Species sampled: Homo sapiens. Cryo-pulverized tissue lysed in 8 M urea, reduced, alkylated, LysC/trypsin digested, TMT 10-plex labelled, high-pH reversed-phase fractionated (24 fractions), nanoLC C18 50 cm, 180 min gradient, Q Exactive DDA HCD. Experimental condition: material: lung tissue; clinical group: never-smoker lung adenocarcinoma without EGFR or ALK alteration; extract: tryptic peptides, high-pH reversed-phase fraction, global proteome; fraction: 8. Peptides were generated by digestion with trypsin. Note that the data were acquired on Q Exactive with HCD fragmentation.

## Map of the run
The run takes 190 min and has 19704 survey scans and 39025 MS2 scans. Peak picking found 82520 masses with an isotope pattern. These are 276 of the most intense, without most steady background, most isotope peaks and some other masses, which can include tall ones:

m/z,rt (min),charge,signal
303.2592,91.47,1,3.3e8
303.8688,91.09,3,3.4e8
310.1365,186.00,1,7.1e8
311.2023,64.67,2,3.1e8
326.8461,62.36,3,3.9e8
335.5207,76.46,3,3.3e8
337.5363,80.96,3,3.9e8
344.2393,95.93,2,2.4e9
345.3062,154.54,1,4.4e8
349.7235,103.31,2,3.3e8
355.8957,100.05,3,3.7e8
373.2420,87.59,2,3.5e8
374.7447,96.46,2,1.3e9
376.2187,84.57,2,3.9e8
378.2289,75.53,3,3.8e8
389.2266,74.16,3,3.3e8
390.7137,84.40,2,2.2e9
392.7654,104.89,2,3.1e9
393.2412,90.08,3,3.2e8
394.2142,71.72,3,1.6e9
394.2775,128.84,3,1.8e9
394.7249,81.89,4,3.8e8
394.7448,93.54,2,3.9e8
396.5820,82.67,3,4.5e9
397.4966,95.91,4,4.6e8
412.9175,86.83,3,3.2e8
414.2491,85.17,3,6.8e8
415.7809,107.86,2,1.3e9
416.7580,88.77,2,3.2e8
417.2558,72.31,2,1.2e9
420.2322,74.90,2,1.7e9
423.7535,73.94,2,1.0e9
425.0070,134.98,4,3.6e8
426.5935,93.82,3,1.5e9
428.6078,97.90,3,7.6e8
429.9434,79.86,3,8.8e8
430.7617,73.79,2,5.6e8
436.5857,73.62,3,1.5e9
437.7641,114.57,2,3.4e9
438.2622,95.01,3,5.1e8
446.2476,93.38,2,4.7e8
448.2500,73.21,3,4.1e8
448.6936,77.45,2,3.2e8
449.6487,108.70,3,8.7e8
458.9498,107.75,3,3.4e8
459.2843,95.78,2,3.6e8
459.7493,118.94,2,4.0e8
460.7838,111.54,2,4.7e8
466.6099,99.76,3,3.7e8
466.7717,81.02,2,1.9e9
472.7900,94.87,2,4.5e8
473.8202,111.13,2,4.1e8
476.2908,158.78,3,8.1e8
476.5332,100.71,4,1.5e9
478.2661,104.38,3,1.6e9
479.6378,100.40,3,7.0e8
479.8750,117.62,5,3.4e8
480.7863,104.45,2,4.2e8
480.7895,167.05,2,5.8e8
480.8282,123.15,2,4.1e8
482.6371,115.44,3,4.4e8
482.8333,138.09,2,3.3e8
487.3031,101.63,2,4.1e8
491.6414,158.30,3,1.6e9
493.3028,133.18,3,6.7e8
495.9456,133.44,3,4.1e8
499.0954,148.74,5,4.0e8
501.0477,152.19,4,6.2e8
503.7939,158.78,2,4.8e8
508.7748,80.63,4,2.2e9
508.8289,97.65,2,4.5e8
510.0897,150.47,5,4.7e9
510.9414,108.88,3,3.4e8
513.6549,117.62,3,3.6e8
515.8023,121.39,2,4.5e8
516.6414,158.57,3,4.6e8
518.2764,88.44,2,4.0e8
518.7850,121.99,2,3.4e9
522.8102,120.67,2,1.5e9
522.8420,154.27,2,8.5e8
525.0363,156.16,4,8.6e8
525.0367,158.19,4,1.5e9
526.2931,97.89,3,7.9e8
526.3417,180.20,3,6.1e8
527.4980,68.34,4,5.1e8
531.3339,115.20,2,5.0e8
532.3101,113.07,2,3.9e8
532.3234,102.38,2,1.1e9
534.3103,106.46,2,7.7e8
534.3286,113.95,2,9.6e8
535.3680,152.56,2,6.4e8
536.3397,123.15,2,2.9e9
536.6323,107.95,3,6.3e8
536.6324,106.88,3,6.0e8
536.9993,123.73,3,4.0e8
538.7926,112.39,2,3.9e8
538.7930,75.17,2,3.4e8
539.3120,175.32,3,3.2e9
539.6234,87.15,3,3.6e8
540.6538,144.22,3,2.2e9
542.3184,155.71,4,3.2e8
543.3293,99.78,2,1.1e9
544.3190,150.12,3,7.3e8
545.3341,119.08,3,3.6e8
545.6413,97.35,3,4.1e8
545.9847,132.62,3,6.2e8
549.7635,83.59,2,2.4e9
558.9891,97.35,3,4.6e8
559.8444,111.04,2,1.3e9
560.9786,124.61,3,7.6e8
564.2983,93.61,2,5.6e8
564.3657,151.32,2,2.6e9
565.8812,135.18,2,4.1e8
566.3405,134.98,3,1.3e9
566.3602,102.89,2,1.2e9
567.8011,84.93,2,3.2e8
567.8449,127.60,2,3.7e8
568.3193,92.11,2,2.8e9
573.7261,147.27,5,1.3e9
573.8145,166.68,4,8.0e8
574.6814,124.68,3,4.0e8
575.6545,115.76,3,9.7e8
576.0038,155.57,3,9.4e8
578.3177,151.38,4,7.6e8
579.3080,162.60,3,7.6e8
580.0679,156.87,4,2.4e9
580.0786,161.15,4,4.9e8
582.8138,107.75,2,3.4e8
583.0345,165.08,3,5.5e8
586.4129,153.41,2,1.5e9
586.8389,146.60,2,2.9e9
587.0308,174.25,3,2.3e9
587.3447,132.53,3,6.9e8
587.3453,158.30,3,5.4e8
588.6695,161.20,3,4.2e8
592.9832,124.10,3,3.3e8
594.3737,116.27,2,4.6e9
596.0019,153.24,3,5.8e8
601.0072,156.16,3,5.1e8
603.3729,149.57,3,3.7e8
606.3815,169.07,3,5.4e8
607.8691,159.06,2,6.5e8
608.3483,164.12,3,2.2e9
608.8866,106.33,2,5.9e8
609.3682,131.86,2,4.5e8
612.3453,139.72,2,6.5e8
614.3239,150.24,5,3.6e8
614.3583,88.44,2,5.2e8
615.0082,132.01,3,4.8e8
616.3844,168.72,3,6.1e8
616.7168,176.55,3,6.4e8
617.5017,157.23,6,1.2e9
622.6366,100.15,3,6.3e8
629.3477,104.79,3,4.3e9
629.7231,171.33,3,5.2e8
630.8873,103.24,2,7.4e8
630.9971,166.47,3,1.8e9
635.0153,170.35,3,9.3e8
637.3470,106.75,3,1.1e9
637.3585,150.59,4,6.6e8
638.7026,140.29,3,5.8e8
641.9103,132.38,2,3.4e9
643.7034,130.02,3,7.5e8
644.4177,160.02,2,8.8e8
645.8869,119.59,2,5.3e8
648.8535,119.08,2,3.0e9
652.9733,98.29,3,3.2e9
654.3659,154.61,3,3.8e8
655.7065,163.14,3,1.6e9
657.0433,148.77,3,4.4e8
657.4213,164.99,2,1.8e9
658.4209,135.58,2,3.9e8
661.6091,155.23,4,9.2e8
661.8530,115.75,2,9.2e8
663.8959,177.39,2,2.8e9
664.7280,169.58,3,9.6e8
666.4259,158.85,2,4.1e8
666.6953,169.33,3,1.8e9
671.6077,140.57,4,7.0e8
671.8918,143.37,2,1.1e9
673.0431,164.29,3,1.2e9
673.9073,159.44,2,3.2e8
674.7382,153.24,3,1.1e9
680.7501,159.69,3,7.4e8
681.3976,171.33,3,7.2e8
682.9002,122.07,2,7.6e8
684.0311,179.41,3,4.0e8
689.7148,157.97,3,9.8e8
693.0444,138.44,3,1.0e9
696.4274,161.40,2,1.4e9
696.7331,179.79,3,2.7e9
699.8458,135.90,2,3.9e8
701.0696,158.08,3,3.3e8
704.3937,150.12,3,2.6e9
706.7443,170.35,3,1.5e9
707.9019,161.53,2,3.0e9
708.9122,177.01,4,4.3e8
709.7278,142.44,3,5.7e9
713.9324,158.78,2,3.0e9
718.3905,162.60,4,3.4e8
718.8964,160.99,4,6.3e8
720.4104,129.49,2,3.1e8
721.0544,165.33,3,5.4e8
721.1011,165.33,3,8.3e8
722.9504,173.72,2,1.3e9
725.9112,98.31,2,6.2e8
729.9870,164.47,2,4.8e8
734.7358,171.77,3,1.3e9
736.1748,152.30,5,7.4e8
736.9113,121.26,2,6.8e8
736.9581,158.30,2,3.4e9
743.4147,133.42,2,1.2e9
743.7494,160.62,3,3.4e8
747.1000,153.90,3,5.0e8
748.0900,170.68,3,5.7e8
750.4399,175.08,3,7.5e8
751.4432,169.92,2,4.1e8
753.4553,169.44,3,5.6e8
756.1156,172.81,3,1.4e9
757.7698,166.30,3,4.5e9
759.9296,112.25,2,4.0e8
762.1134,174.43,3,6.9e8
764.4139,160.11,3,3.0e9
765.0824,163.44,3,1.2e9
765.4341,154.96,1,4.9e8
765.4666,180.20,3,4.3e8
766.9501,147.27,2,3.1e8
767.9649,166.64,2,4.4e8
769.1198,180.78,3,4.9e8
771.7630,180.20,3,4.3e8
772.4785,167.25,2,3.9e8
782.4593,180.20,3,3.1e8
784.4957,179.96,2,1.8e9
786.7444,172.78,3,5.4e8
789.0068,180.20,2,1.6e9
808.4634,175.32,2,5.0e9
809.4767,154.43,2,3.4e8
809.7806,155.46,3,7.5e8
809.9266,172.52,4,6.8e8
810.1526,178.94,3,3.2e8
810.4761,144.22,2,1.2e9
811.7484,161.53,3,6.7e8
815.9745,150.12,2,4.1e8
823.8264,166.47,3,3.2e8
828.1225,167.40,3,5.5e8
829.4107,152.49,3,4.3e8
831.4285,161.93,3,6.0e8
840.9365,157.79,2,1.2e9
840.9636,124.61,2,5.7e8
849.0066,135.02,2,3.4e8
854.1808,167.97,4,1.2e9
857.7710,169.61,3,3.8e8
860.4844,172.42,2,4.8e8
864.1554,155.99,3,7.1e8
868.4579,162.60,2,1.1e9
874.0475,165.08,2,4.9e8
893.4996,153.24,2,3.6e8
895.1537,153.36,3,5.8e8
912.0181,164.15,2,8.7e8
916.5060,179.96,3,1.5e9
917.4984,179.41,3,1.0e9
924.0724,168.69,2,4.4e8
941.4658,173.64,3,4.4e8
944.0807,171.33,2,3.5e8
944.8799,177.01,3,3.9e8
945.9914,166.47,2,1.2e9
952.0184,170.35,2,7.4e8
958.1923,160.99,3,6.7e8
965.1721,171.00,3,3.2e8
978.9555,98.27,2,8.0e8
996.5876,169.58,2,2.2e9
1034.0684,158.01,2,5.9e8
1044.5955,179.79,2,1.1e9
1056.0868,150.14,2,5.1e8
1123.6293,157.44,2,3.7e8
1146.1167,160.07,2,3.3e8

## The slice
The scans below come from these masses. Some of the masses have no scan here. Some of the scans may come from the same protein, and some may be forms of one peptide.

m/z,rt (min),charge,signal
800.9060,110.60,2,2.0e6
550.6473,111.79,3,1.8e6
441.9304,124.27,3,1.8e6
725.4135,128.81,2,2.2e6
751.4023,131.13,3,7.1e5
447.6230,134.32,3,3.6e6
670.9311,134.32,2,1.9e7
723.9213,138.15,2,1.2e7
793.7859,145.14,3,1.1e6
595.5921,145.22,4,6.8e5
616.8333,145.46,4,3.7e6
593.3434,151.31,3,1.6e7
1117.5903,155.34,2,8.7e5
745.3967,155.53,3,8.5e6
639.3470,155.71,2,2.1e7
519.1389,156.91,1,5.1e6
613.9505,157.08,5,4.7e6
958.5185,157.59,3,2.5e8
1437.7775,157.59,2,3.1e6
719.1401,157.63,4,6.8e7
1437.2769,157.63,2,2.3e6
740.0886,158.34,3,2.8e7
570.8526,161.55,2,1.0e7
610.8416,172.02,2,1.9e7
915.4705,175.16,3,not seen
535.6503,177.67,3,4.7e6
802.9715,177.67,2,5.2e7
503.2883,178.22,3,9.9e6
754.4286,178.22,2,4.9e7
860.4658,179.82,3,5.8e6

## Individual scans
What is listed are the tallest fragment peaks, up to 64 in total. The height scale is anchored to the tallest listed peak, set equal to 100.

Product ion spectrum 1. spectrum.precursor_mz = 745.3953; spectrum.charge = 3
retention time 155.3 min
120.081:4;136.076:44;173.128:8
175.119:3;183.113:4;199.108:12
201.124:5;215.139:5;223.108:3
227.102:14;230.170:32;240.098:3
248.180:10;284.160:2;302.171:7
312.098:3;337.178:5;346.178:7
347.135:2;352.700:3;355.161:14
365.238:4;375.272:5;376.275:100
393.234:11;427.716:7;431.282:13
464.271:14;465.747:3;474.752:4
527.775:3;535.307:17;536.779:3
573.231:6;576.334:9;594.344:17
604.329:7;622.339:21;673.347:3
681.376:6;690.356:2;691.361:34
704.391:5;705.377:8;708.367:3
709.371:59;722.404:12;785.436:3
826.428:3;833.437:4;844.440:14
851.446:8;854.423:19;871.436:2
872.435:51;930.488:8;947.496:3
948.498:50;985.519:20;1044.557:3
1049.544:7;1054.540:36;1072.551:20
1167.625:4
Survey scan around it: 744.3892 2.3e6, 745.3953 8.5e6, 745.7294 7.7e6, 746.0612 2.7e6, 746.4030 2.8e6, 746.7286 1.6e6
Top hit: [+229.1629]-YAASSYLSLTPEQW[+31.9898]K[+229.1629]
Est. probability: 0.90
Source protein: Immunoglobulin lambda-1 light chain (P0DOX8) (or a close relative)
Fragment ions:
136.076 imm. Y
173.128 internal LS-CO
183.113 internal LS-H2O
199.108 internal TP
201.124 internal LS
215.139 internal LT
227.102 internal PE
230.170 intact tag
284.160 internal SLT-H2O
302.171 internal SLT
347.135 internal QW[+31.9898]
355.161 internal PEQ
365.238 a1
376.275 y1
393.234 b1
464.271 b2
465.747 y5-H2O++
474.752 y5++
535.307 b3
573.231 internal PEQW[+31.9898]
576.334 y2-H2O
594.344 y2
604.329 b4-H2O
622.339 b4
681.376 a5
691.361 b5-H2O
704.391 y3-H2O
705.377 y3-NH3
709.371 b5
722.404 y3
833.437 y4-H2O
844.440 a6
851.446 y4
854.423 b6-H2O
872.435 b6
930.488 y5-H2O
948.498 y5
985.519 b7
1044.557 a8
1049.544 y6
1054.540 b8-H2O
1072.551 b8
1167.625 b9-H2O

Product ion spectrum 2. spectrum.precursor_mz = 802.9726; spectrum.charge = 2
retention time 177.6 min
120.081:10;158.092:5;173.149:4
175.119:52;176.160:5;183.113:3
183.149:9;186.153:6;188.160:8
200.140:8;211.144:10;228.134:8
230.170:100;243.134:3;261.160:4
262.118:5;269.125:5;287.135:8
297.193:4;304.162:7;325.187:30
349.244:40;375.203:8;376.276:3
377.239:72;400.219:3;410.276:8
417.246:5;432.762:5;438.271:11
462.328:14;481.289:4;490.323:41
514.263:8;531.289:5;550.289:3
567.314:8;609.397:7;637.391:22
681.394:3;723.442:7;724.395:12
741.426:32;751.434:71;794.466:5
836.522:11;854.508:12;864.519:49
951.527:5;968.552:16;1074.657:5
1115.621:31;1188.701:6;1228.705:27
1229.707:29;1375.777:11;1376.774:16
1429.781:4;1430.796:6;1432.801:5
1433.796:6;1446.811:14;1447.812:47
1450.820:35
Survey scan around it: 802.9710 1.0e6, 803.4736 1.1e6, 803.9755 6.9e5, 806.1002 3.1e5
Top hit: [+229.1629]-FLFNLPLNIER
Est. probability: 0.99
Source protein: Exocyst complex component 2 (EXOC2, Q96KP1)
Fragment ions:
120.081 imm. F
158.092 y1-NH3
175.119 y1
183.149 internal LP-CO
200.140 internal NL-CO
211.144 internal LP
228.134 internal NL
230.170 intact tag
243.134 internal IE
261.160 internal LF
262.118 internal FN
287.135 y2-NH3
304.162 y2
325.187 internal NLP
349.244 a1
375.203 internal LFN
377.239 b1
400.219 y3-NH3
417.246 y3
438.271 internal NLPL
462.328 a2
490.323 b2
514.263 y4-NH3
531.289 y4
567.314 internal PLNIE
609.397 a3
637.391 b3
723.442 a4
724.395 y6-NH3
741.426 y6
751.434 b4
794.466 prec-NH3++
836.522 a5
854.508 y7
864.519 b5
951.527 y8-NH3
968.552 y8
1074.657 b7
1115.621 y9
1188.701 b8
1228.705 y10
1229.707 y10 isotope

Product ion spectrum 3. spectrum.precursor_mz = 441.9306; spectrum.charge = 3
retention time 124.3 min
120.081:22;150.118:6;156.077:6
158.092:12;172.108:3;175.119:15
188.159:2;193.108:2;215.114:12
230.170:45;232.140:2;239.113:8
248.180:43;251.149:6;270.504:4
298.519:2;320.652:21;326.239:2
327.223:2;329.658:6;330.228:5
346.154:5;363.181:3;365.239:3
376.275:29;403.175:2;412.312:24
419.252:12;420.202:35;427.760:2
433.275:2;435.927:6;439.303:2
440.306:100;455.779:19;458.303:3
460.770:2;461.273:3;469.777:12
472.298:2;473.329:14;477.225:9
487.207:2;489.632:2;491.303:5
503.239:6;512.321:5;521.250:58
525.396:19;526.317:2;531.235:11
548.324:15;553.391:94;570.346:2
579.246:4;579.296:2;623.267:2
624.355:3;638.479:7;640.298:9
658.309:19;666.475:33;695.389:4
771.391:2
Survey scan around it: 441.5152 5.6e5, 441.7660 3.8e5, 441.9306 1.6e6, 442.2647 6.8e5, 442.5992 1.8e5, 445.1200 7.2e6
Top hit: [+229.1629]-PLLLHTGMGR
Est. probability: 0.99
Source protein: NIF3-like protein 1 (NIF3L1, Q9GZT8)
Fragment ions:
158.092 y1-NH3
175.119 y1
215.114 y2-NH3
230.170 intact tag
232.140 y2
239.113 internal HT
251.149 internal LH
320.652 y6-H2O++
327.223 b1
329.658 y6++
346.154 y3-NH3
363.181 y3
403.175 y4-NH3
412.312 a2
420.202 y4
435.927 prec-H2O+++
440.306 b2
472.298 b7-H2O++
503.239 y5-H2O
521.250 y5
525.396 a3
553.391 b3
638.479 a4
640.298 y6-H2O
658.309 y6
666.475 b4
771.391 y7

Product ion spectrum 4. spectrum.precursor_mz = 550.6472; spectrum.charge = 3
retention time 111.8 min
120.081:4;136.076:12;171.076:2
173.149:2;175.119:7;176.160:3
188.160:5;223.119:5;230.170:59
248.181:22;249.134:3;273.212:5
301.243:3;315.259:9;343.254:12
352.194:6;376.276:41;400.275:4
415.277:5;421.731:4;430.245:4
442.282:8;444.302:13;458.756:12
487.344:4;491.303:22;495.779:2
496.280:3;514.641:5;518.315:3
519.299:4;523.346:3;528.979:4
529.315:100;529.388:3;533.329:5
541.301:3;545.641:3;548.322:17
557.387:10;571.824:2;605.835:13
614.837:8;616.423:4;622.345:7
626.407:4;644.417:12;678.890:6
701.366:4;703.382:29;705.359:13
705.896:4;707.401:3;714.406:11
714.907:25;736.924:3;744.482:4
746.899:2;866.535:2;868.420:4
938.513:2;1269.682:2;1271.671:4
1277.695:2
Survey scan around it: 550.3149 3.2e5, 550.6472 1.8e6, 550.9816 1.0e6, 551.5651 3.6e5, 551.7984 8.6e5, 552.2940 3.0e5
Top hit: [+229.1629]-LTLSM[+15.9949]RPDDK[+229.1629]
Est. probability: 0.99
Source protein: Presequence protease, mitochondrial (PITRM1, Q5JRX3)
Fragment ions:
230.170 intact tag
315.259 a1
343.254 b1
352.194 y4++
376.276 y1
421.731 y5-NH3++
430.245 y5++
444.302 b2
491.303 y2
529.315 prec-CH4SO+++
529.388 a3
557.387 b3
616.423 a4
626.407 b4-H2O
644.417 b4
703.382 y4

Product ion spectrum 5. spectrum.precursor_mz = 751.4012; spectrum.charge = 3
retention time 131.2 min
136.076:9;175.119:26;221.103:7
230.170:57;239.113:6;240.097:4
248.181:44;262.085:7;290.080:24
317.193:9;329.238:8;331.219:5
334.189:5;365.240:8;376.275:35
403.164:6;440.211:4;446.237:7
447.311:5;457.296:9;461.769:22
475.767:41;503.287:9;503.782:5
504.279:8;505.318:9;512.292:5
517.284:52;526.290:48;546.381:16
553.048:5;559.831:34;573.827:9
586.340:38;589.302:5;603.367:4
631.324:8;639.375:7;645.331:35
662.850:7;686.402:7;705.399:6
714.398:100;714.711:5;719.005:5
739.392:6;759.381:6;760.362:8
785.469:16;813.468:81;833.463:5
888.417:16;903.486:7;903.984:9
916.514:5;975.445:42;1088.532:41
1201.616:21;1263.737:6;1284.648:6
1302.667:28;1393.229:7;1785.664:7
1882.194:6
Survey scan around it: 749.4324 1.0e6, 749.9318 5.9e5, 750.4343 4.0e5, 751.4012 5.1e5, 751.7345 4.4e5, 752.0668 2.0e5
Top hit: [+229.1629]-VQEQVHTLLSQDQAQ[+0.9840]AAR
Est. probability: 0.95
Source protein: Cytoskeleton-associated protein 4 (CKAP4, Q07065)
Fragment ions:
175.119 y1
221.103 internal HT-H2O
230.170 intact tag
239.113 internal HT
317.193 y3
329.238 b1
446.237 y4
457.296 b2
475.767 b6++
517.284 b7-H2O++
526.290 b7++
573.827 b8-H2O++
586.340 b3
639.375 b9++
645.331 y6
686.402 a4
714.398 b4
760.362 y7
785.469 a5
813.468 b5
888.417 y8
903.984 b14++
975.445 y9
1088.532 y10
1201.616 y11
1284.648 y12-H2O
1302.667 y12

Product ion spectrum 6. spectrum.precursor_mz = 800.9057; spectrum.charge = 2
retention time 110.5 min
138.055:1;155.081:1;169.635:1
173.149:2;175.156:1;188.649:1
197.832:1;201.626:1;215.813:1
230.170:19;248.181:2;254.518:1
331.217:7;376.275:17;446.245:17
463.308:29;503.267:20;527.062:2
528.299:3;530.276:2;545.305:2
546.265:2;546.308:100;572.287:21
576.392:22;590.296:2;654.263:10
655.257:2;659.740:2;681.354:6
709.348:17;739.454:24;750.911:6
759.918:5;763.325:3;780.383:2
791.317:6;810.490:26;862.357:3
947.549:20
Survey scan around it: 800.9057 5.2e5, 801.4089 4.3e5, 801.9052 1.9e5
Top hit: [+229.1629]-TDGC[+47.9847]HAYLSK[+229.1629]
Est. probability: 0.90
Source protein: Adenylyl cyclase-associated protein 1 (CAP1, Q01518)
Fragment ions:
230.170 intact tag
331.217 b1
376.275 y1
446.245 b2
463.308 y2
503.267 b3
576.392 y3
654.263 b4
739.454 y4
763.325 a5
791.317 b5
810.490 y5
862.357 b6
947.549 y6

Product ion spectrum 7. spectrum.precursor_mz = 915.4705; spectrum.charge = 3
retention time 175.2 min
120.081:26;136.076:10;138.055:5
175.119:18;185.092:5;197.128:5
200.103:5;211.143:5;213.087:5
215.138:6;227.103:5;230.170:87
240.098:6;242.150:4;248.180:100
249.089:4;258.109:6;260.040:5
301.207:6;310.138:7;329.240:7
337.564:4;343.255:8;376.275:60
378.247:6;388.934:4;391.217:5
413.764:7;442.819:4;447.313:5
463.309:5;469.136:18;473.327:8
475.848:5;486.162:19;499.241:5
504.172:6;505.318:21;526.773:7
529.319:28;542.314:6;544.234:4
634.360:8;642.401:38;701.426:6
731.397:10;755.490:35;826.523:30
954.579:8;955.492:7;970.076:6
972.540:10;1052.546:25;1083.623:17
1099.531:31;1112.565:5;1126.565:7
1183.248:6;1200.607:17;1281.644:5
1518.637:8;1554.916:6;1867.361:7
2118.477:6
Top hit: [+229.1629]-AVEILAQEMM[+15.9949]TDLPSSFEEK[+229.1629] picked at isotope +2
Est. probability: 0.50
Alternatives: [+229.1629]-AVEILAQEM[+15.9949]MTDLPSSFEEK[+229.1629] picked at isotope +2 0.45
Localization is not certain.
Source protein: Sterol carrier protein 2 (SCP2, P22307)
Fragment ions, taking the likeliest candidate:
120.081 imm. F
230.170 intact tag
301.207 b1
376.275 y1
391.217 y4++
505.318 y2
526.773 y7++
529.319 b3
634.360 y3
642.401 b4
755.490 b5
826.523 b6
954.579 b7
955.492 y6
1052.546 y7
1083.623 b8

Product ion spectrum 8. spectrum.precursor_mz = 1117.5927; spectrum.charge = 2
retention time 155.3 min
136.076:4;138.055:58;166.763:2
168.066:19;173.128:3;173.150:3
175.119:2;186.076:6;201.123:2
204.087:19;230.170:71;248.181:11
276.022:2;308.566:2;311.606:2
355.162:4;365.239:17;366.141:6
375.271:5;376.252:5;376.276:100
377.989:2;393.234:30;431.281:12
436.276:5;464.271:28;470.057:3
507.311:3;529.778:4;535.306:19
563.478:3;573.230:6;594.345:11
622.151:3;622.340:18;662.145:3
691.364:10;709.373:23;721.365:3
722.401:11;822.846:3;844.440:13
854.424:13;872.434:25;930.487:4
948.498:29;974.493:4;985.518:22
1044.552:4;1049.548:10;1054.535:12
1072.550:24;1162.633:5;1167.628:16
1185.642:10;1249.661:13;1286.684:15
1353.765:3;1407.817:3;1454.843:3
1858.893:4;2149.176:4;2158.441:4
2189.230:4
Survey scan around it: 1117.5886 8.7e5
Same neutral mass as scan 1, at another charge and at about the same time. Shared peaks include scan 1's b6, b7, b8, y1, y2, y3, y5 and y6.
Top hit: [+229.1629]-YAASSYLSLTPEQW[+31.9898]K[+229.1629]
Est. probability: 0.90
Source protein: Immunoglobulin lambda-1 light chain (P0DOX8) (or a close relative)
Fragment ions:
136.076 imm. Y
173.128 internal LS-CO
201.123 internal LS
230.170 intact tag
355.162 internal PEQ
365.239 a1
376.276 y1
393.234 b1
436.276 a2
464.271 b2
507.311 a3
535.306 b3
573.230 internal PEQW[+31.9898]
594.345 y2
622.340 b4
691.364 b5-H2O
709.373 b5
722.401 y3
844.440 a6
854.424 b6-H2O
872.434 b6
930.487 y5-H2O
948.498 y5
985.518 b7
1044.552 a8
1049.548 y6
1054.535 b8-H2O
1072.550 b8
1162.633 y7
1167.628 b9-H2O
1185.642 b9
1249.661 y8
1286.684 b10
1858.893 b14

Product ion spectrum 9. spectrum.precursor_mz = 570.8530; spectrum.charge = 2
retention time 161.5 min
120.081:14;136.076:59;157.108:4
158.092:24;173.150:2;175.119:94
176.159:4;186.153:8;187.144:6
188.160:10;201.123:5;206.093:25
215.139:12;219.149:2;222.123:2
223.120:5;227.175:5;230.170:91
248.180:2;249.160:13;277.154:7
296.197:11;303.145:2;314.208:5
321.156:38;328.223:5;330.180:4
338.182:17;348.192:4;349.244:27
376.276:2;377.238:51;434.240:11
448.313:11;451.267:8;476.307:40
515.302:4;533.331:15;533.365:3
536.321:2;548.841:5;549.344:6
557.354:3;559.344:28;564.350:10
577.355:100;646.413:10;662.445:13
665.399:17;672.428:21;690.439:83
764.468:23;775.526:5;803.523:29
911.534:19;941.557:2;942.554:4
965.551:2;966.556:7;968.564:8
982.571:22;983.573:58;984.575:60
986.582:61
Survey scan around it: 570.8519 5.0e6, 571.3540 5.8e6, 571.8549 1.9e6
Top hit: [+229.1629]-FVTLLYR
Est. probability: 0.99
Source protein: Lysosomal acid phosphatase (ACP2, P11117)
Fragment ions:
120.081 imm. F
136.076 imm. Y
157.108 y1-H2O
158.092 y1-NH3
175.119 y1
187.144 internal TL-CO
201.123 internal VT
215.139 internal TL
227.175 internal LL
230.170 intact tag
249.160 internal LY-CO
277.154 internal LY
296.197 internal VTL-H2O
314.208 internal VTL
321.156 y2-NH3
328.223 internal TLL
338.182 y2
349.244 a1
377.238 b1
434.240 y3-NH3
448.313 a2
451.267 y3
476.307 b2
559.344 b3-H2O
564.350 y4
577.355 b3
662.445 a4
665.399 y5
672.428 b4-H2O
690.439 b4
764.468 y6
775.526 a5
803.523 b5

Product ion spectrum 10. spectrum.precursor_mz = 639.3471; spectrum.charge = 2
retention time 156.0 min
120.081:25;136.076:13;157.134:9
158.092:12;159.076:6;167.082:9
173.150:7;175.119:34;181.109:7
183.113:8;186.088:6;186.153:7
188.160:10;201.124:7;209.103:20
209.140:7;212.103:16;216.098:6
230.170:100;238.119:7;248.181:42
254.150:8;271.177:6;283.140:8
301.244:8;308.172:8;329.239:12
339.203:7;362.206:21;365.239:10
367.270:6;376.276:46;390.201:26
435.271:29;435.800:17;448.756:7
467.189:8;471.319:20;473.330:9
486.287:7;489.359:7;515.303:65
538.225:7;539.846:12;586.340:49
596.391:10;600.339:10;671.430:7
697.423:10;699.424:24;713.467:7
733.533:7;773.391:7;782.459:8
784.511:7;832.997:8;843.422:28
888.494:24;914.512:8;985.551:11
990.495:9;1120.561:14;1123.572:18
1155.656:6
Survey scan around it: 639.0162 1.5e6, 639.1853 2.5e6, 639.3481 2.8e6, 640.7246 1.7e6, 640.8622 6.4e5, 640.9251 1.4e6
Top hit: [+229.1629]-C[+57.0215]PLQDFLR
Est. probability: 0.95
Source protein: Lysosomal acid phosphatase (ACP2, P11117)
Fragment ions:
120.081 imm. F
158.092 y1-NH3
175.119 y1
230.170 intact tag
271.177 y2-NH3
339.203 internal PLQ
362.206 a1
390.201 b1
435.271 y3
600.339 b3
843.422 b5
888.494 y7
990.495 b6

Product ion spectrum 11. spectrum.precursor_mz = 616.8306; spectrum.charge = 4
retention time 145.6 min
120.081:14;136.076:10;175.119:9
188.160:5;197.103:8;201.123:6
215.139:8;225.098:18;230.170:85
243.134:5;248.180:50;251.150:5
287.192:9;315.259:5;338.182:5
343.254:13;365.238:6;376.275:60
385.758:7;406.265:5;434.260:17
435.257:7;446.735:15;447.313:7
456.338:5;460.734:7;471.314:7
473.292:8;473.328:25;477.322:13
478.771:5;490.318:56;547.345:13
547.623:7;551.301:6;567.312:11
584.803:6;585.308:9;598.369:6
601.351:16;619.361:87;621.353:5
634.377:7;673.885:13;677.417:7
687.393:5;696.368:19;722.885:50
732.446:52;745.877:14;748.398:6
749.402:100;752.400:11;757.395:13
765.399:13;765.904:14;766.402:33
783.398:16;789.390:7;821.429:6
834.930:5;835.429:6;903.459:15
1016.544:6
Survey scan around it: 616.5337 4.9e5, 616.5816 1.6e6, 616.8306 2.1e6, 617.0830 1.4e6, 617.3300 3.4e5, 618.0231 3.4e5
Top hit: [+229.1629]-GFLSDLRDM[+15.9949]LDSHLENK[+229.1629]
Est. probability: 0.99
Source protein: NIF3-like protein 1 (NIF3L1, Q9GZT8)
Fragment ions:
120.081 imm. F
197.103 internal SH-CO
201.123 internal LS
215.139 internal LE-CO
225.098 internal SH
230.170 intact tag
243.134 internal LE
251.150 internal HL
287.192 b1
338.182 internal SHL
376.275 y1
406.265 a2
434.260 b2
435.257 y5++
473.292 y2-NH3
478.771 y6++
490.318 y2
547.345 b3
567.312 b8++
601.351 y3-H2O
619.361 y3
634.377 b4
732.446 y4
745.877 b11-H2O++
749.402 b5
789.390 b12-H2O++

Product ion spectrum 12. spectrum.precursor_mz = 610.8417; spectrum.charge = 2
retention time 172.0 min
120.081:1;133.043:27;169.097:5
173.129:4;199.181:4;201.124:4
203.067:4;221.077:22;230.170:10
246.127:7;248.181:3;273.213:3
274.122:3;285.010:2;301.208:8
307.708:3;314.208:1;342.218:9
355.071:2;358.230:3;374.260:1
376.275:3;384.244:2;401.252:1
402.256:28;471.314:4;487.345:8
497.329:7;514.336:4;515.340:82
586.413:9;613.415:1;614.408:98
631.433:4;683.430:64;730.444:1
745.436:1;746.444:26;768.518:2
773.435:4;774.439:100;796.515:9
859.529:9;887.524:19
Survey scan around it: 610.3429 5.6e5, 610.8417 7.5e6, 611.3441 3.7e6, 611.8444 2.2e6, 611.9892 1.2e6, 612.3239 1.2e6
Top hit: [+229.1629]-ATLVC[+57.0215]LISD
Est. probability: 0.99
Source protein: Immunoglobulin lambda-1 light chain (P0DOX8) (or a close relative)
Fragment ions:
133.043 imm. C(cam)
173.129 internal IS-CO
201.124 internal IS
203.067 y2-H2O
221.077 y2
230.170 intact tag
246.127 internal C[+57.0215]L-CO
273.213 a1
274.122 internal C[+57.0215]L
301.208 b1
314.208 internal TLV
374.260 a2
384.244 b2-H2O
402.256 b2
487.345 a3
497.329 b3-H2O
515.340 b3
586.413 a4
614.408 b4
746.444 a5
774.439 b5
859.529 a6
887.524 b6

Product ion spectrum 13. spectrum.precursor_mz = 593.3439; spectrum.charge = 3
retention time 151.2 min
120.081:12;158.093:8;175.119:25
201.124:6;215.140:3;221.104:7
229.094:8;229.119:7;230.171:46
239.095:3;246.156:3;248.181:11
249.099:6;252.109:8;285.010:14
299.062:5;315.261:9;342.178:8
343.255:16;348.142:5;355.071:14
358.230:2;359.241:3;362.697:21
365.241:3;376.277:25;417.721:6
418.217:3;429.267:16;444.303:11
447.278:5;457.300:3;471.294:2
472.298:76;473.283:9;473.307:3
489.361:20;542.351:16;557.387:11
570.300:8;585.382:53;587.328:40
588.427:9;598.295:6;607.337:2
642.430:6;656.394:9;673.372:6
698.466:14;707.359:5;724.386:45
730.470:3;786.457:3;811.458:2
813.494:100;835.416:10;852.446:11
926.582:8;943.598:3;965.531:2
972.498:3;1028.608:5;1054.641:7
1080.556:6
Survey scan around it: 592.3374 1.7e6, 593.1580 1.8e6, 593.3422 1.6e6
Top hit: [+229.1629]-LEILDLQHNNLAR
Est. probability: 0.99
Source protein: Toll-like receptor 3 (TLR3, O15455)
Fragment ions:
158.093 y1-NH3
175.119 y1
201.124 internal LD-CO
229.094 internal NN
229.119 internal LD
230.171 intact tag
246.156 y2
252.109 internal HN
315.261 a1
342.178 internal NNL
343.255 b1
359.241 y3
362.697 y6++
418.217 y7-NH3++
444.303 a2
472.298 b2
473.283 y4
557.387 a3
570.300 y5-NH3
585.382 b3
587.328 y5
698.466 b4
707.359 y6-NH3
724.386 y6
813.494 b5
835.416 y7-NH3
852.446 y7
926.582 b6
965.531 y8
1054.641 b7
1080.556 y9

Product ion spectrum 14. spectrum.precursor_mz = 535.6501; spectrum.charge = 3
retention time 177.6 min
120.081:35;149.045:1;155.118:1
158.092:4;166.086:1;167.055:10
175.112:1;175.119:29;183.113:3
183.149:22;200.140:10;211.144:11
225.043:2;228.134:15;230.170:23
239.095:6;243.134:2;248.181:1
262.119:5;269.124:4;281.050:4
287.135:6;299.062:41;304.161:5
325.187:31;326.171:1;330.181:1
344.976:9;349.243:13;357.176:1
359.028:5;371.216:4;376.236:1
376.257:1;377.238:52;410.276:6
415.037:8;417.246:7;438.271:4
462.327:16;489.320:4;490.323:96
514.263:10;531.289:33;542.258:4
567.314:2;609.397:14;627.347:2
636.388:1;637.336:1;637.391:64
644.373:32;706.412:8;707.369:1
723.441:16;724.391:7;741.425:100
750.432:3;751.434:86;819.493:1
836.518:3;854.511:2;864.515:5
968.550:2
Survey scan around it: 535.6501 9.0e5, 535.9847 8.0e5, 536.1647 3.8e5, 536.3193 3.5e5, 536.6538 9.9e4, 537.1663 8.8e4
Same neutral mass as scan 2, at another charge and at about the same time. Shared peaks include scan 2's b5, y1, y2, y3, y4, y6, y7 and y8.
Top hit: [+229.1629]-FLFNLPLNIER
Est. probability: 0.99
Source protein: Exocyst complex component 2 (EXOC2, Q96KP1)
Fragment ions:
120.081 imm. F
158.092 y1-NH3
175.119 y1
183.149 internal LP-CO
200.140 internal NL-CO
211.144 internal LP
228.134 internal NL
230.170 intact tag
243.134 internal IE
262.119 internal FN
287.135 y2-NH3
304.161 y2
325.187 internal NLP
349.243 a1
357.176 internal NIE
371.216 y6++
377.238 b1
417.246 y3
438.271 internal NLPL
462.327 a2
490.323 b2
514.263 y4-NH3
531.289 y4
567.314 internal PLNIE
609.397 a3
627.347 y5-NH3
637.391 b3
644.373 y5
723.441 a4
741.425 y6
751.434 b4
836.518 a5
854.511 y7
864.515 b5
968.550 y8

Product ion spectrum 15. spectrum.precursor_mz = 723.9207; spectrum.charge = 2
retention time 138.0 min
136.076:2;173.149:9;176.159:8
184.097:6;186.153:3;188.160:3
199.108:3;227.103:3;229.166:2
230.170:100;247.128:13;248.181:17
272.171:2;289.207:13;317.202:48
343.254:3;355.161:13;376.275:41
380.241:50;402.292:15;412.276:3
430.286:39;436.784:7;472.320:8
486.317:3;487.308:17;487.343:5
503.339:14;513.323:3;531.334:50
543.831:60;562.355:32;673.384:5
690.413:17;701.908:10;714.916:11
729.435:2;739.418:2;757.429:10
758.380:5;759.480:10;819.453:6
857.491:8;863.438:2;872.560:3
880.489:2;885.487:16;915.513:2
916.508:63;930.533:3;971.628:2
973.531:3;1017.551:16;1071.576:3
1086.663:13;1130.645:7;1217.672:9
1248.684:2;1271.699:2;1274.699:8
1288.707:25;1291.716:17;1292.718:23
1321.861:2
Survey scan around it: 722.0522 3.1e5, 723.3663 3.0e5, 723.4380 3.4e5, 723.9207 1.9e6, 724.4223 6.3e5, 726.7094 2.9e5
Top hit: [+229.1629]-SLTPEQWK[+229.1629]
Est. probability: 0.99
Source protein: Immunoglobulin lambda-1 light chain (P0DOX8) (or a close relative)
Fragment ions:
199.108 internal TP
227.103 internal PE
230.170 intact tag
289.207 a1
317.202 b1
355.161 internal PEQ
376.275 y1
402.292 a2
412.276 b2-H2O
430.286 b2
503.339 a3
513.323 b3-H2O
531.334 b3
562.355 y2
673.384 y3-NH3
690.413 y3
714.916 prec-H2O++
729.435 a5
739.418 b5-H2O
757.429 b5
819.453 y4
857.491 a6
885.487 b6
916.508 y5
1017.551 y6
1071.576 b7
1130.645 y7

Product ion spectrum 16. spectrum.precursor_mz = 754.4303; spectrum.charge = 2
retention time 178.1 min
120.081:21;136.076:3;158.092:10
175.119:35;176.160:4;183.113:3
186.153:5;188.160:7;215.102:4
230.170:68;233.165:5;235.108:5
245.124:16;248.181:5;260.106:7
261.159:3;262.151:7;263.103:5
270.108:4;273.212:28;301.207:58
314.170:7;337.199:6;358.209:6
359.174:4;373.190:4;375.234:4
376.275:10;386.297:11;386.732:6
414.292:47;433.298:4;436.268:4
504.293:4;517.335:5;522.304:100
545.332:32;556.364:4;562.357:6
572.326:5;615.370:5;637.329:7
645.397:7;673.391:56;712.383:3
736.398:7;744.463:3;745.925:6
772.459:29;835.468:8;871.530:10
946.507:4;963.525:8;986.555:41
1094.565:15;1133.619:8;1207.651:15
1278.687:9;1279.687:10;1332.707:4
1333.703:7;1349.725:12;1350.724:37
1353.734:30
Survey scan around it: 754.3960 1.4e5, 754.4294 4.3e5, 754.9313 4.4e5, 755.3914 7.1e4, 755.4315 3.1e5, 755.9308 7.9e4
Top hit: [+229.1629]-ALMQVVDFLSR
Est. probability: 0.99
Source protein: NIF3-like protein 1 (NIF3L1, Q9GZT8)
Fragment ions:
120.081 imm. F
158.092 y1-NH3
175.119 y1
215.102 internal VD
230.170 intact tag
233.165 internal FL-CO
235.108 internal DF-CO
245.124 y2-NH3
260.106 internal MQ
261.159 internal FL
262.151 y2
263.103 internal DF
273.212 a1
301.207 b1
314.170 internal VVD
358.209 y3-NH3
359.174 internal MQV
373.190 internal LMQ
375.234 y3
386.297 a2
414.292 b2
504.293 y4-H2O
517.335 a3
522.304 y4
545.332 b3
637.329 y5
645.397 a4
673.391 b4
736.398 y6
744.463 a5
772.459 b5
835.468 y7
871.530 b6
946.507 y8-NH3
963.525 y8
986.555 b7
1094.565 y9
1133.619 b8
1207.651 y10

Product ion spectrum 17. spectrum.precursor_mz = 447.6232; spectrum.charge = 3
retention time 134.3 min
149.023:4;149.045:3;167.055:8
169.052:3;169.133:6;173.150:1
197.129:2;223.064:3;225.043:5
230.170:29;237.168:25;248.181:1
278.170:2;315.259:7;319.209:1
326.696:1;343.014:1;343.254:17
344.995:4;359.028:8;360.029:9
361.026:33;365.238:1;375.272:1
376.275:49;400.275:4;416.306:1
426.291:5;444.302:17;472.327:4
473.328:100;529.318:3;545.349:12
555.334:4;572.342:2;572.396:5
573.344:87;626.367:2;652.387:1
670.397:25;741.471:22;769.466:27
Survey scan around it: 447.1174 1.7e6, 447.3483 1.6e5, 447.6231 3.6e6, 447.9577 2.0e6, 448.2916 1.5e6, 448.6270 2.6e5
Top hit: [+229.1629]-LTEPVVPK[+229.1629]
Est. probability: 0.99
Source protein: Lysosomal acid phosphatase (ACP2, P11117)
Fragment ions:
169.133 internal PV-CO
197.129 internal PV
230.170 intact tag
237.168 y2++
315.259 a1
343.254 b1
376.275 y1
416.306 a2
426.291 b2-H2O
444.302 b2
473.328 y2
545.349 a3
555.334 b3-H2O
572.396 y3
573.344 b3
652.387 b4-H2O
670.397 b4
741.471 a5
769.466 b5

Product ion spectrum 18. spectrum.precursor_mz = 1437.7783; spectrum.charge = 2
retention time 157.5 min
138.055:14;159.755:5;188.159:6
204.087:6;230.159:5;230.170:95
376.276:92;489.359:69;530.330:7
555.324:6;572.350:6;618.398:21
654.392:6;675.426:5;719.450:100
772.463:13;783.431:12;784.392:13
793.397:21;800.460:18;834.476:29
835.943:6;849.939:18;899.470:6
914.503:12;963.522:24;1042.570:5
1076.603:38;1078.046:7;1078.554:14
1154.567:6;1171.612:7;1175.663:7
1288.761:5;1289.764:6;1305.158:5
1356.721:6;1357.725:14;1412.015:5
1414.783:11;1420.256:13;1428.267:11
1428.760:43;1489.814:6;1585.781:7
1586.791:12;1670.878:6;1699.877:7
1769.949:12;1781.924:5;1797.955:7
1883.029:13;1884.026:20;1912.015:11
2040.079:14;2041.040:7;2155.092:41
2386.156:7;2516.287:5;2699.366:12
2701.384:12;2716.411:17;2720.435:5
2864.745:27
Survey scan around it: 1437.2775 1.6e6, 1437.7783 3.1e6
Top hit: [+229.1629]-WRVENQENVSNLVIEDTELK[+229.1629] picked at isotope +1
Est. probability: 0.99
Source protein: Adenylyl cyclase-associated protein 1 (CAP1, Q01518)
Fragment ions:
230.170 intact tag
376.276 y1
489.359 y2
555.324 b2-NH3
572.350 b2
618.398 y3
654.392 b3-NH3
719.450 y4
772.463 a4
783.431 b4-NH3
784.392 b11-H2O++
793.397 b11++
800.460 b4
834.476 y5
849.939 b12++
899.470 b13++
914.503 b5
963.522 y6
1042.570 b6
1076.603 y7
1078.046 b16++
1078.554 b16++ isotope
1154.567 b7-NH3
1171.612 b7
1175.663 y8
1288.761 y9
1289.764 y9 isotope
1428.267 prec-H2O++
1428.760 prec-NH3++
1489.814 y11
1585.781 b11
1586.791 b11 isotope
1769.949 a13
1797.955 b13
2040.079 b15
2155.092 b16

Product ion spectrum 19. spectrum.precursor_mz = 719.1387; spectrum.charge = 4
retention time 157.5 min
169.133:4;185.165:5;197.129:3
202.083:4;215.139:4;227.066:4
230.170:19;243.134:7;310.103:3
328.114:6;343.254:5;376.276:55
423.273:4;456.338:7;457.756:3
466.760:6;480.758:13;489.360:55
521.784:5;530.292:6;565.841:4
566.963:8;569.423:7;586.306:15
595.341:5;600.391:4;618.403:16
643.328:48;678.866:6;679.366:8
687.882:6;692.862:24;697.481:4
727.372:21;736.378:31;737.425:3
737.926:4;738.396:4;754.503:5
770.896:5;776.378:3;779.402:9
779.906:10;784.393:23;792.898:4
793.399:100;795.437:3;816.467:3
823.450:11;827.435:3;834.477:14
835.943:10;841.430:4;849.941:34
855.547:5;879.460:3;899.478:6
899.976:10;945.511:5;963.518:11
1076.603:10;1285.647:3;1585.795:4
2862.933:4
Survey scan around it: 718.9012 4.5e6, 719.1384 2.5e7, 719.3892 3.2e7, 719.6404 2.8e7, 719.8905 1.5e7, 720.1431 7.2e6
Top hit: [+229.1629]-WRVENQENVSNLVIEDTELK[+229.1629]
Est. probability: 0.99
Source protein: Adenylyl cyclase-associated protein 1 (CAP1, Q01518)
Fragment ions:
202.083 internal SN
215.139 internal IE-CO
230.170 intact tag
243.134 internal IE
376.276 y1
457.756 b5++
489.360 y2
521.784 b6++
530.292 y7-NH3++
586.306 b7++
600.391 y3-H2O
618.403 y3
643.328 b8++
692.862 b9++
727.372 b10-H2O++
736.378 b10++
784.393 b11-H2O++
793.399 b11++
816.467 y5-H2O
834.477 y5
841.430 b12-NH3++
849.941 b12++
899.478 b13++
899.976 b13++ isotope
945.511 y6-H2O
963.518 y6
1076.603 y7
1285.647 b8
1585.795 b11

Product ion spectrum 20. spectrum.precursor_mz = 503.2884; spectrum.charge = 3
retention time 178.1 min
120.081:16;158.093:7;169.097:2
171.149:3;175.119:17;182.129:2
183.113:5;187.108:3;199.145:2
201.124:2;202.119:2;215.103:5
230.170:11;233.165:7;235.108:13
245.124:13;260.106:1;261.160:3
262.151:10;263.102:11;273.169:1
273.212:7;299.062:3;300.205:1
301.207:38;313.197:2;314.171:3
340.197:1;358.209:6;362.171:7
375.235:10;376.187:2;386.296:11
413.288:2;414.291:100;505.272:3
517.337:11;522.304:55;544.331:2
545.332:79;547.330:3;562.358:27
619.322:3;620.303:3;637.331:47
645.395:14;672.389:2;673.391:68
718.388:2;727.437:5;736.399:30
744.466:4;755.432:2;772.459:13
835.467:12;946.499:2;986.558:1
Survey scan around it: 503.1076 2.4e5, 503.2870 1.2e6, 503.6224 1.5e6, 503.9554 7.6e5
Same neutral mass as scan 16, in a different charge state and at about the same time. The peaks in common include that scan's b7, y1, y2, y3, y4, y5, y6 and y7.
Top hit: [+229.1629]-ALMQVVDFLSR
Est. probability: 0.99
Source protein: NIF3-like protein 1 (NIF3L1, Q9GZT8)
Fragment ions:
120.081 imm. F
158.093 y1-NH3
171.149 internal VV-CO
175.119 y1
183.113 internal LS-H2O
187.108 internal VD-CO
199.145 internal VV
201.124 internal LS
215.103 internal VD
230.170 intact tag
233.165 internal FL-CO
235.108 internal DF-CO
245.124 y2-NH3
260.106 internal MQ
261.160 internal FL
262.151 y2
263.102 internal DF
273.212 a1
301.207 b1
314.171 internal VVD
358.209 y3-NH3
362.171 internal VDF
375.235 y3
376.187 internal DFL
386.296 a2
414.291 b2
505.272 y4-NH3
517.337 a3
522.304 y4
545.332 b3
619.322 y5-H2O
620.303 y5-NH3
637.331 y5
645.395 a4
673.391 b4
718.388 y6-H2O
736.399 y6
744.466 a5
755.432 b5-NH3
772.459 b5
835.467 y7
946.499 y8-NH3
986.558 b7

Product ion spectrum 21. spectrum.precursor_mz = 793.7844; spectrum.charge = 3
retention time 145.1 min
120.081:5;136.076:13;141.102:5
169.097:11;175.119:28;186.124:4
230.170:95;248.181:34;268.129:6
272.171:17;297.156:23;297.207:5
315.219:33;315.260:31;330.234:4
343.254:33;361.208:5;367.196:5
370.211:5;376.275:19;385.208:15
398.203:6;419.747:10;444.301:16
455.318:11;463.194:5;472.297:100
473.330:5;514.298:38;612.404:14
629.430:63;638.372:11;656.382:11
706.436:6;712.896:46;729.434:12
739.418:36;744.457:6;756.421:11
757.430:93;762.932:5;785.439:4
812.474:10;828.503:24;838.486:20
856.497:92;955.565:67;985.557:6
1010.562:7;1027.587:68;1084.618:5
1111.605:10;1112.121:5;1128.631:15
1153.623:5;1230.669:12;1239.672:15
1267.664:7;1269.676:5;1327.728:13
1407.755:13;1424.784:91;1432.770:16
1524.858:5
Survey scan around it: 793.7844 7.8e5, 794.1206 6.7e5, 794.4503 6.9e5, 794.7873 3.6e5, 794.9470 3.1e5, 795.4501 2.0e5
Top hit: [+229.1629]-IEPSTVVPAQTPWDK[+229.1629]PR
Est. probability: 0.99
Source protein: Presequence protease, mitochondrial (PITRM1, Q5JRX3)
Fragment ions:
141.102 internal PA-CO
169.097 internal PA
175.119 y1
230.170 intact tag
272.171 y2
297.156 internal PAQ
315.219 y3++
315.260 a1
343.254 b1
385.208 internal PSTV
398.203 internal PAQT
444.301 a2
455.318 internal K[+229.1629]P
472.297 b2
514.298 y6++
612.404 y3-NH3
629.430 y3
638.372 b4-H2O
656.382 b4
712.896 y10++
729.434 a5
739.418 b5-H2O
744.457 y4
756.421 internal PWDK[+229.1629]
757.430 b5
828.503 a6
838.486 b6-H2O
856.497 b6
955.565 b7
1010.562 y6-NH3
1027.587 y6
1111.605 y7-NH3
1128.631 y7
1239.672 y8-NH3
1327.728 y9
1407.755 y10-NH3
1424.784 y10

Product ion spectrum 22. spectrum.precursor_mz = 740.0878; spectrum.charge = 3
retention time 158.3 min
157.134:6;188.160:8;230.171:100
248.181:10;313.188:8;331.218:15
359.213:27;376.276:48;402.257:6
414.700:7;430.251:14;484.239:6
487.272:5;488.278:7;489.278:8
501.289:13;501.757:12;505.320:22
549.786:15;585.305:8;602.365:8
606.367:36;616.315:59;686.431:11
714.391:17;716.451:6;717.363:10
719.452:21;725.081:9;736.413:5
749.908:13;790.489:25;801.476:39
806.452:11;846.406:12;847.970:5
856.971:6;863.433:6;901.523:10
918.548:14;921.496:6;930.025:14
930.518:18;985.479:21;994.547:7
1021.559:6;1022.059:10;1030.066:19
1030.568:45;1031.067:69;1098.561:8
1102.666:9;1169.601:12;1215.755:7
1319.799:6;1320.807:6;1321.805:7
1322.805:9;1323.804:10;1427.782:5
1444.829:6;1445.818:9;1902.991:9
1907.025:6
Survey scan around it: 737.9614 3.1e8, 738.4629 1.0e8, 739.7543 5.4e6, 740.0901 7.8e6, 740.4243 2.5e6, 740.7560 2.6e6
Top hit: [+229.1629]-EAADTERLALQALTEK[+229.1629] picked at isotope +1
Est. probability: 0.99
Source protein: Cytoskeleton-associated protein 4 (CKAP4, Q07065)
Fragment ions:
230.171 intact tag
313.188 internal ALQ
331.218 a1
359.213 b1
376.276 y1
402.257 a2
430.251 b2
501.289 b3
501.757 b7++
505.320 y2
549.786 b8-NH3++
585.305 b9-NH3++
606.367 y3
616.315 b4
686.431 y10++
714.391 b11++
717.363 b5
719.452 y4
749.908 b12++
790.489 y5
801.476 y12++
806.452 b13++
846.406 b6
847.970 b14-H2O++
856.971 b14++
901.523 y6-NH3
918.548 y6
921.496 b15++
930.025 y15++
985.479 b7-NH3
1098.561 b8-NH3
1102.666 y8
1169.601 b9-NH3
1215.755 y9
1427.782 b11

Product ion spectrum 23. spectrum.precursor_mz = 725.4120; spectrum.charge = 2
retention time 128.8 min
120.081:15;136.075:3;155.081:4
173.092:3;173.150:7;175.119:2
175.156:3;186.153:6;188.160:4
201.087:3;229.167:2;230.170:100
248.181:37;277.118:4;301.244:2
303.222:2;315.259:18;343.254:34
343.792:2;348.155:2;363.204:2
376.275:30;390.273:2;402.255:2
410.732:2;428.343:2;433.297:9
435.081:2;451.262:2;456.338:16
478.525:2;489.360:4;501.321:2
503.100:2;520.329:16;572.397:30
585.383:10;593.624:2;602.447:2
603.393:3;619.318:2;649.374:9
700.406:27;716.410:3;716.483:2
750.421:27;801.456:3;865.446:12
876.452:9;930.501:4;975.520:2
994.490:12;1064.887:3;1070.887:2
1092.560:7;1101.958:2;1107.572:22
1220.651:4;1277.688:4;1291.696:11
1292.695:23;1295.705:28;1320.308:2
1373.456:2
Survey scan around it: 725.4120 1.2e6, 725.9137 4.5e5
Top hit: [+229.1629]-LLEDTESGK[+229.1629]
Est. probability: 0.99
Source protein: Calcineurin-binding protein cabin-1 (CABIN1, Q9Y6J0)
Fragment ions:
230.170 intact tag
315.259 a1
343.254 b1
376.275 y1
428.343 a2
433.297 y2
456.338 b2
520.329 y3
585.383 b3
649.374 y4
700.406 b4
716.410 prec-H2O++
750.421 y5
801.456 b5
865.446 y6
930.501 b6
994.490 y7
1107.572 y8

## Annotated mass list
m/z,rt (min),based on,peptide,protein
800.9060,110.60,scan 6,[+229.1629]-TDGC[+47.9847]HAYLSK[+229.1629],CAP1
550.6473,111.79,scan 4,[+229.1629]-LTLSM[+15.9949]RPDDK[+229.1629],PITRM1
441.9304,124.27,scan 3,[+229.1629]-PLLLHTGMGR,NIF3L1
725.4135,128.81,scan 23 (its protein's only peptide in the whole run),[+229.1629]-LLEDTESGK[+229.1629],CABIN1 (rests on one peptide)
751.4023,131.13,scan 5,[+229.1629]-VQEQVHTLLSQDQAQ[+0.9840]AAR,CKAP4
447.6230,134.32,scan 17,[+229.1629]-LTEPVVPK[+229.1629],ACP2
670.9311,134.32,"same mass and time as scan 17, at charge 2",[+229.1629]-LTEPVVPK[+229.1629],ACP2
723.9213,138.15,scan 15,[+229.1629]-SLTPEQWK[+229.1629],Immunoglobulin lambda-1 light chain (P0DOX8) (or a close relative)
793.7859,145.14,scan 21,[+229.1629]-IEPSTVVPAQTPWDK[+229.1629]PR,PITRM1
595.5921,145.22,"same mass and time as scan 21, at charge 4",[+229.1629]-IEPSTVVPAQTPWDK[+229.1629]PR,PITRM1
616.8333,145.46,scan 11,[+229.1629]-GFLSDLRDM[+15.9949]LDSHLENK[+229.1629],NIF3L1
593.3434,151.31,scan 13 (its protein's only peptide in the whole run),[+229.1629]-LEILDLQHNNLAR,TLR3 (rests on one peptide)
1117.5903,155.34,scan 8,[+229.1629]-YAASSYLSLTPEQW[+31.9898]K[+229.1629],Immunoglobulin lambda-1 light chain (P0DOX8) (or a close relative)
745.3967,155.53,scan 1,[+229.1629]-YAASSYLSLTPEQW[+31.9898]K[+229.1629],Immunoglobulin lambda-1 light chain (P0DOX8) (or a close relative)
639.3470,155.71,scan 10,[+229.1629]-C[+57.0215]PLQDFLR,ACP2
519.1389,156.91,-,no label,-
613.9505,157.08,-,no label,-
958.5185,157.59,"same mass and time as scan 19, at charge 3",[+229.1629]-WRVENQENVSNLVIEDTELK[+229.1629],CAP1
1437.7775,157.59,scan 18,[+229.1629]-WRVENQENVSNLVIEDTELK[+229.1629] picked at isotope +1,CAP1
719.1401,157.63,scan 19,[+229.1629]-WRVENQENVSNLVIEDTELK[+229.1629],CAP1
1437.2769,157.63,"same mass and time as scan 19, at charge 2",[+229.1629]-WRVENQENVSNLVIEDTELK[+229.1629],CAP1
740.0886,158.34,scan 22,[+229.1629]-EAADTERLALQALTEK[+229.1629] picked at isotope +1,CKAP4
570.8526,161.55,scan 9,[+229.1629]-FVTLLYR,ACP2
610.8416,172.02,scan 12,[+229.1629]-ATLVC[+57.0215]LISD,Immunoglobulin lambda-1 light chain (P0DOX8) (or a close relative)
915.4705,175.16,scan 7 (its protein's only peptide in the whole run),[+229.1629]-AVEILAQEMM[+15.9949]TDLPSSFEEK[+229.1629] picked at isotope +2 (site uncertain),SCP2 (rests on one peptide)
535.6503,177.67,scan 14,[+229.1629]-FLFNLPLNIER,EXOC2
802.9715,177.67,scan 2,[+229.1629]-FLFNLPLNIER,EXOC2
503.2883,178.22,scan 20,[+229.1629]-ALMQVVDFLSR,NIF3L1
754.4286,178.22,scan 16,[+229.1629]-ALMQVVDFLSR,NIF3L1
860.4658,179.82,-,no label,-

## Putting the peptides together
- Scans 1, 8, 12 and 15: 3 peptides of Immunoglobulin lambda-1 light chain (P0DOX8). These scans cover residues 134-142 and 176-190 of its 216 residues. Each could also come from a close relative.
- Scans 3, 11, 16 and 20: 3 peptides of NIF3-like protein 1 (NIF3L1, Q9GZT8). These scans cover residues 217-227, 243-252 and 345-361 of its 377 residues.
- Scans 4 and 21: 2 peptides of Presequence protease, mitochondrial (PITRM1, Q5JRX3). These scans cover residues 291-307 and 500-509 of its 1037 residues.
- Scans 5 and 22: 2 peptides of Cytoskeleton-associated protein 4 (CKAP4, Q07065). These scans cover residues 340-355 and 506-523 of its 602 residues.
- Scans 6, 18 and 19: 2 peptides of Adenylyl cyclase-associated protein 1 (CAP1, Q01518). These scans cover residues 329-348 and 413-422 of its 475 residues.
- Scans 9, 10 and 17: 3 peptides of Lysosomal acid phosphatase (ACP2, P11117). These scans cover residues 35-41 and 349-364 of its 423 residues.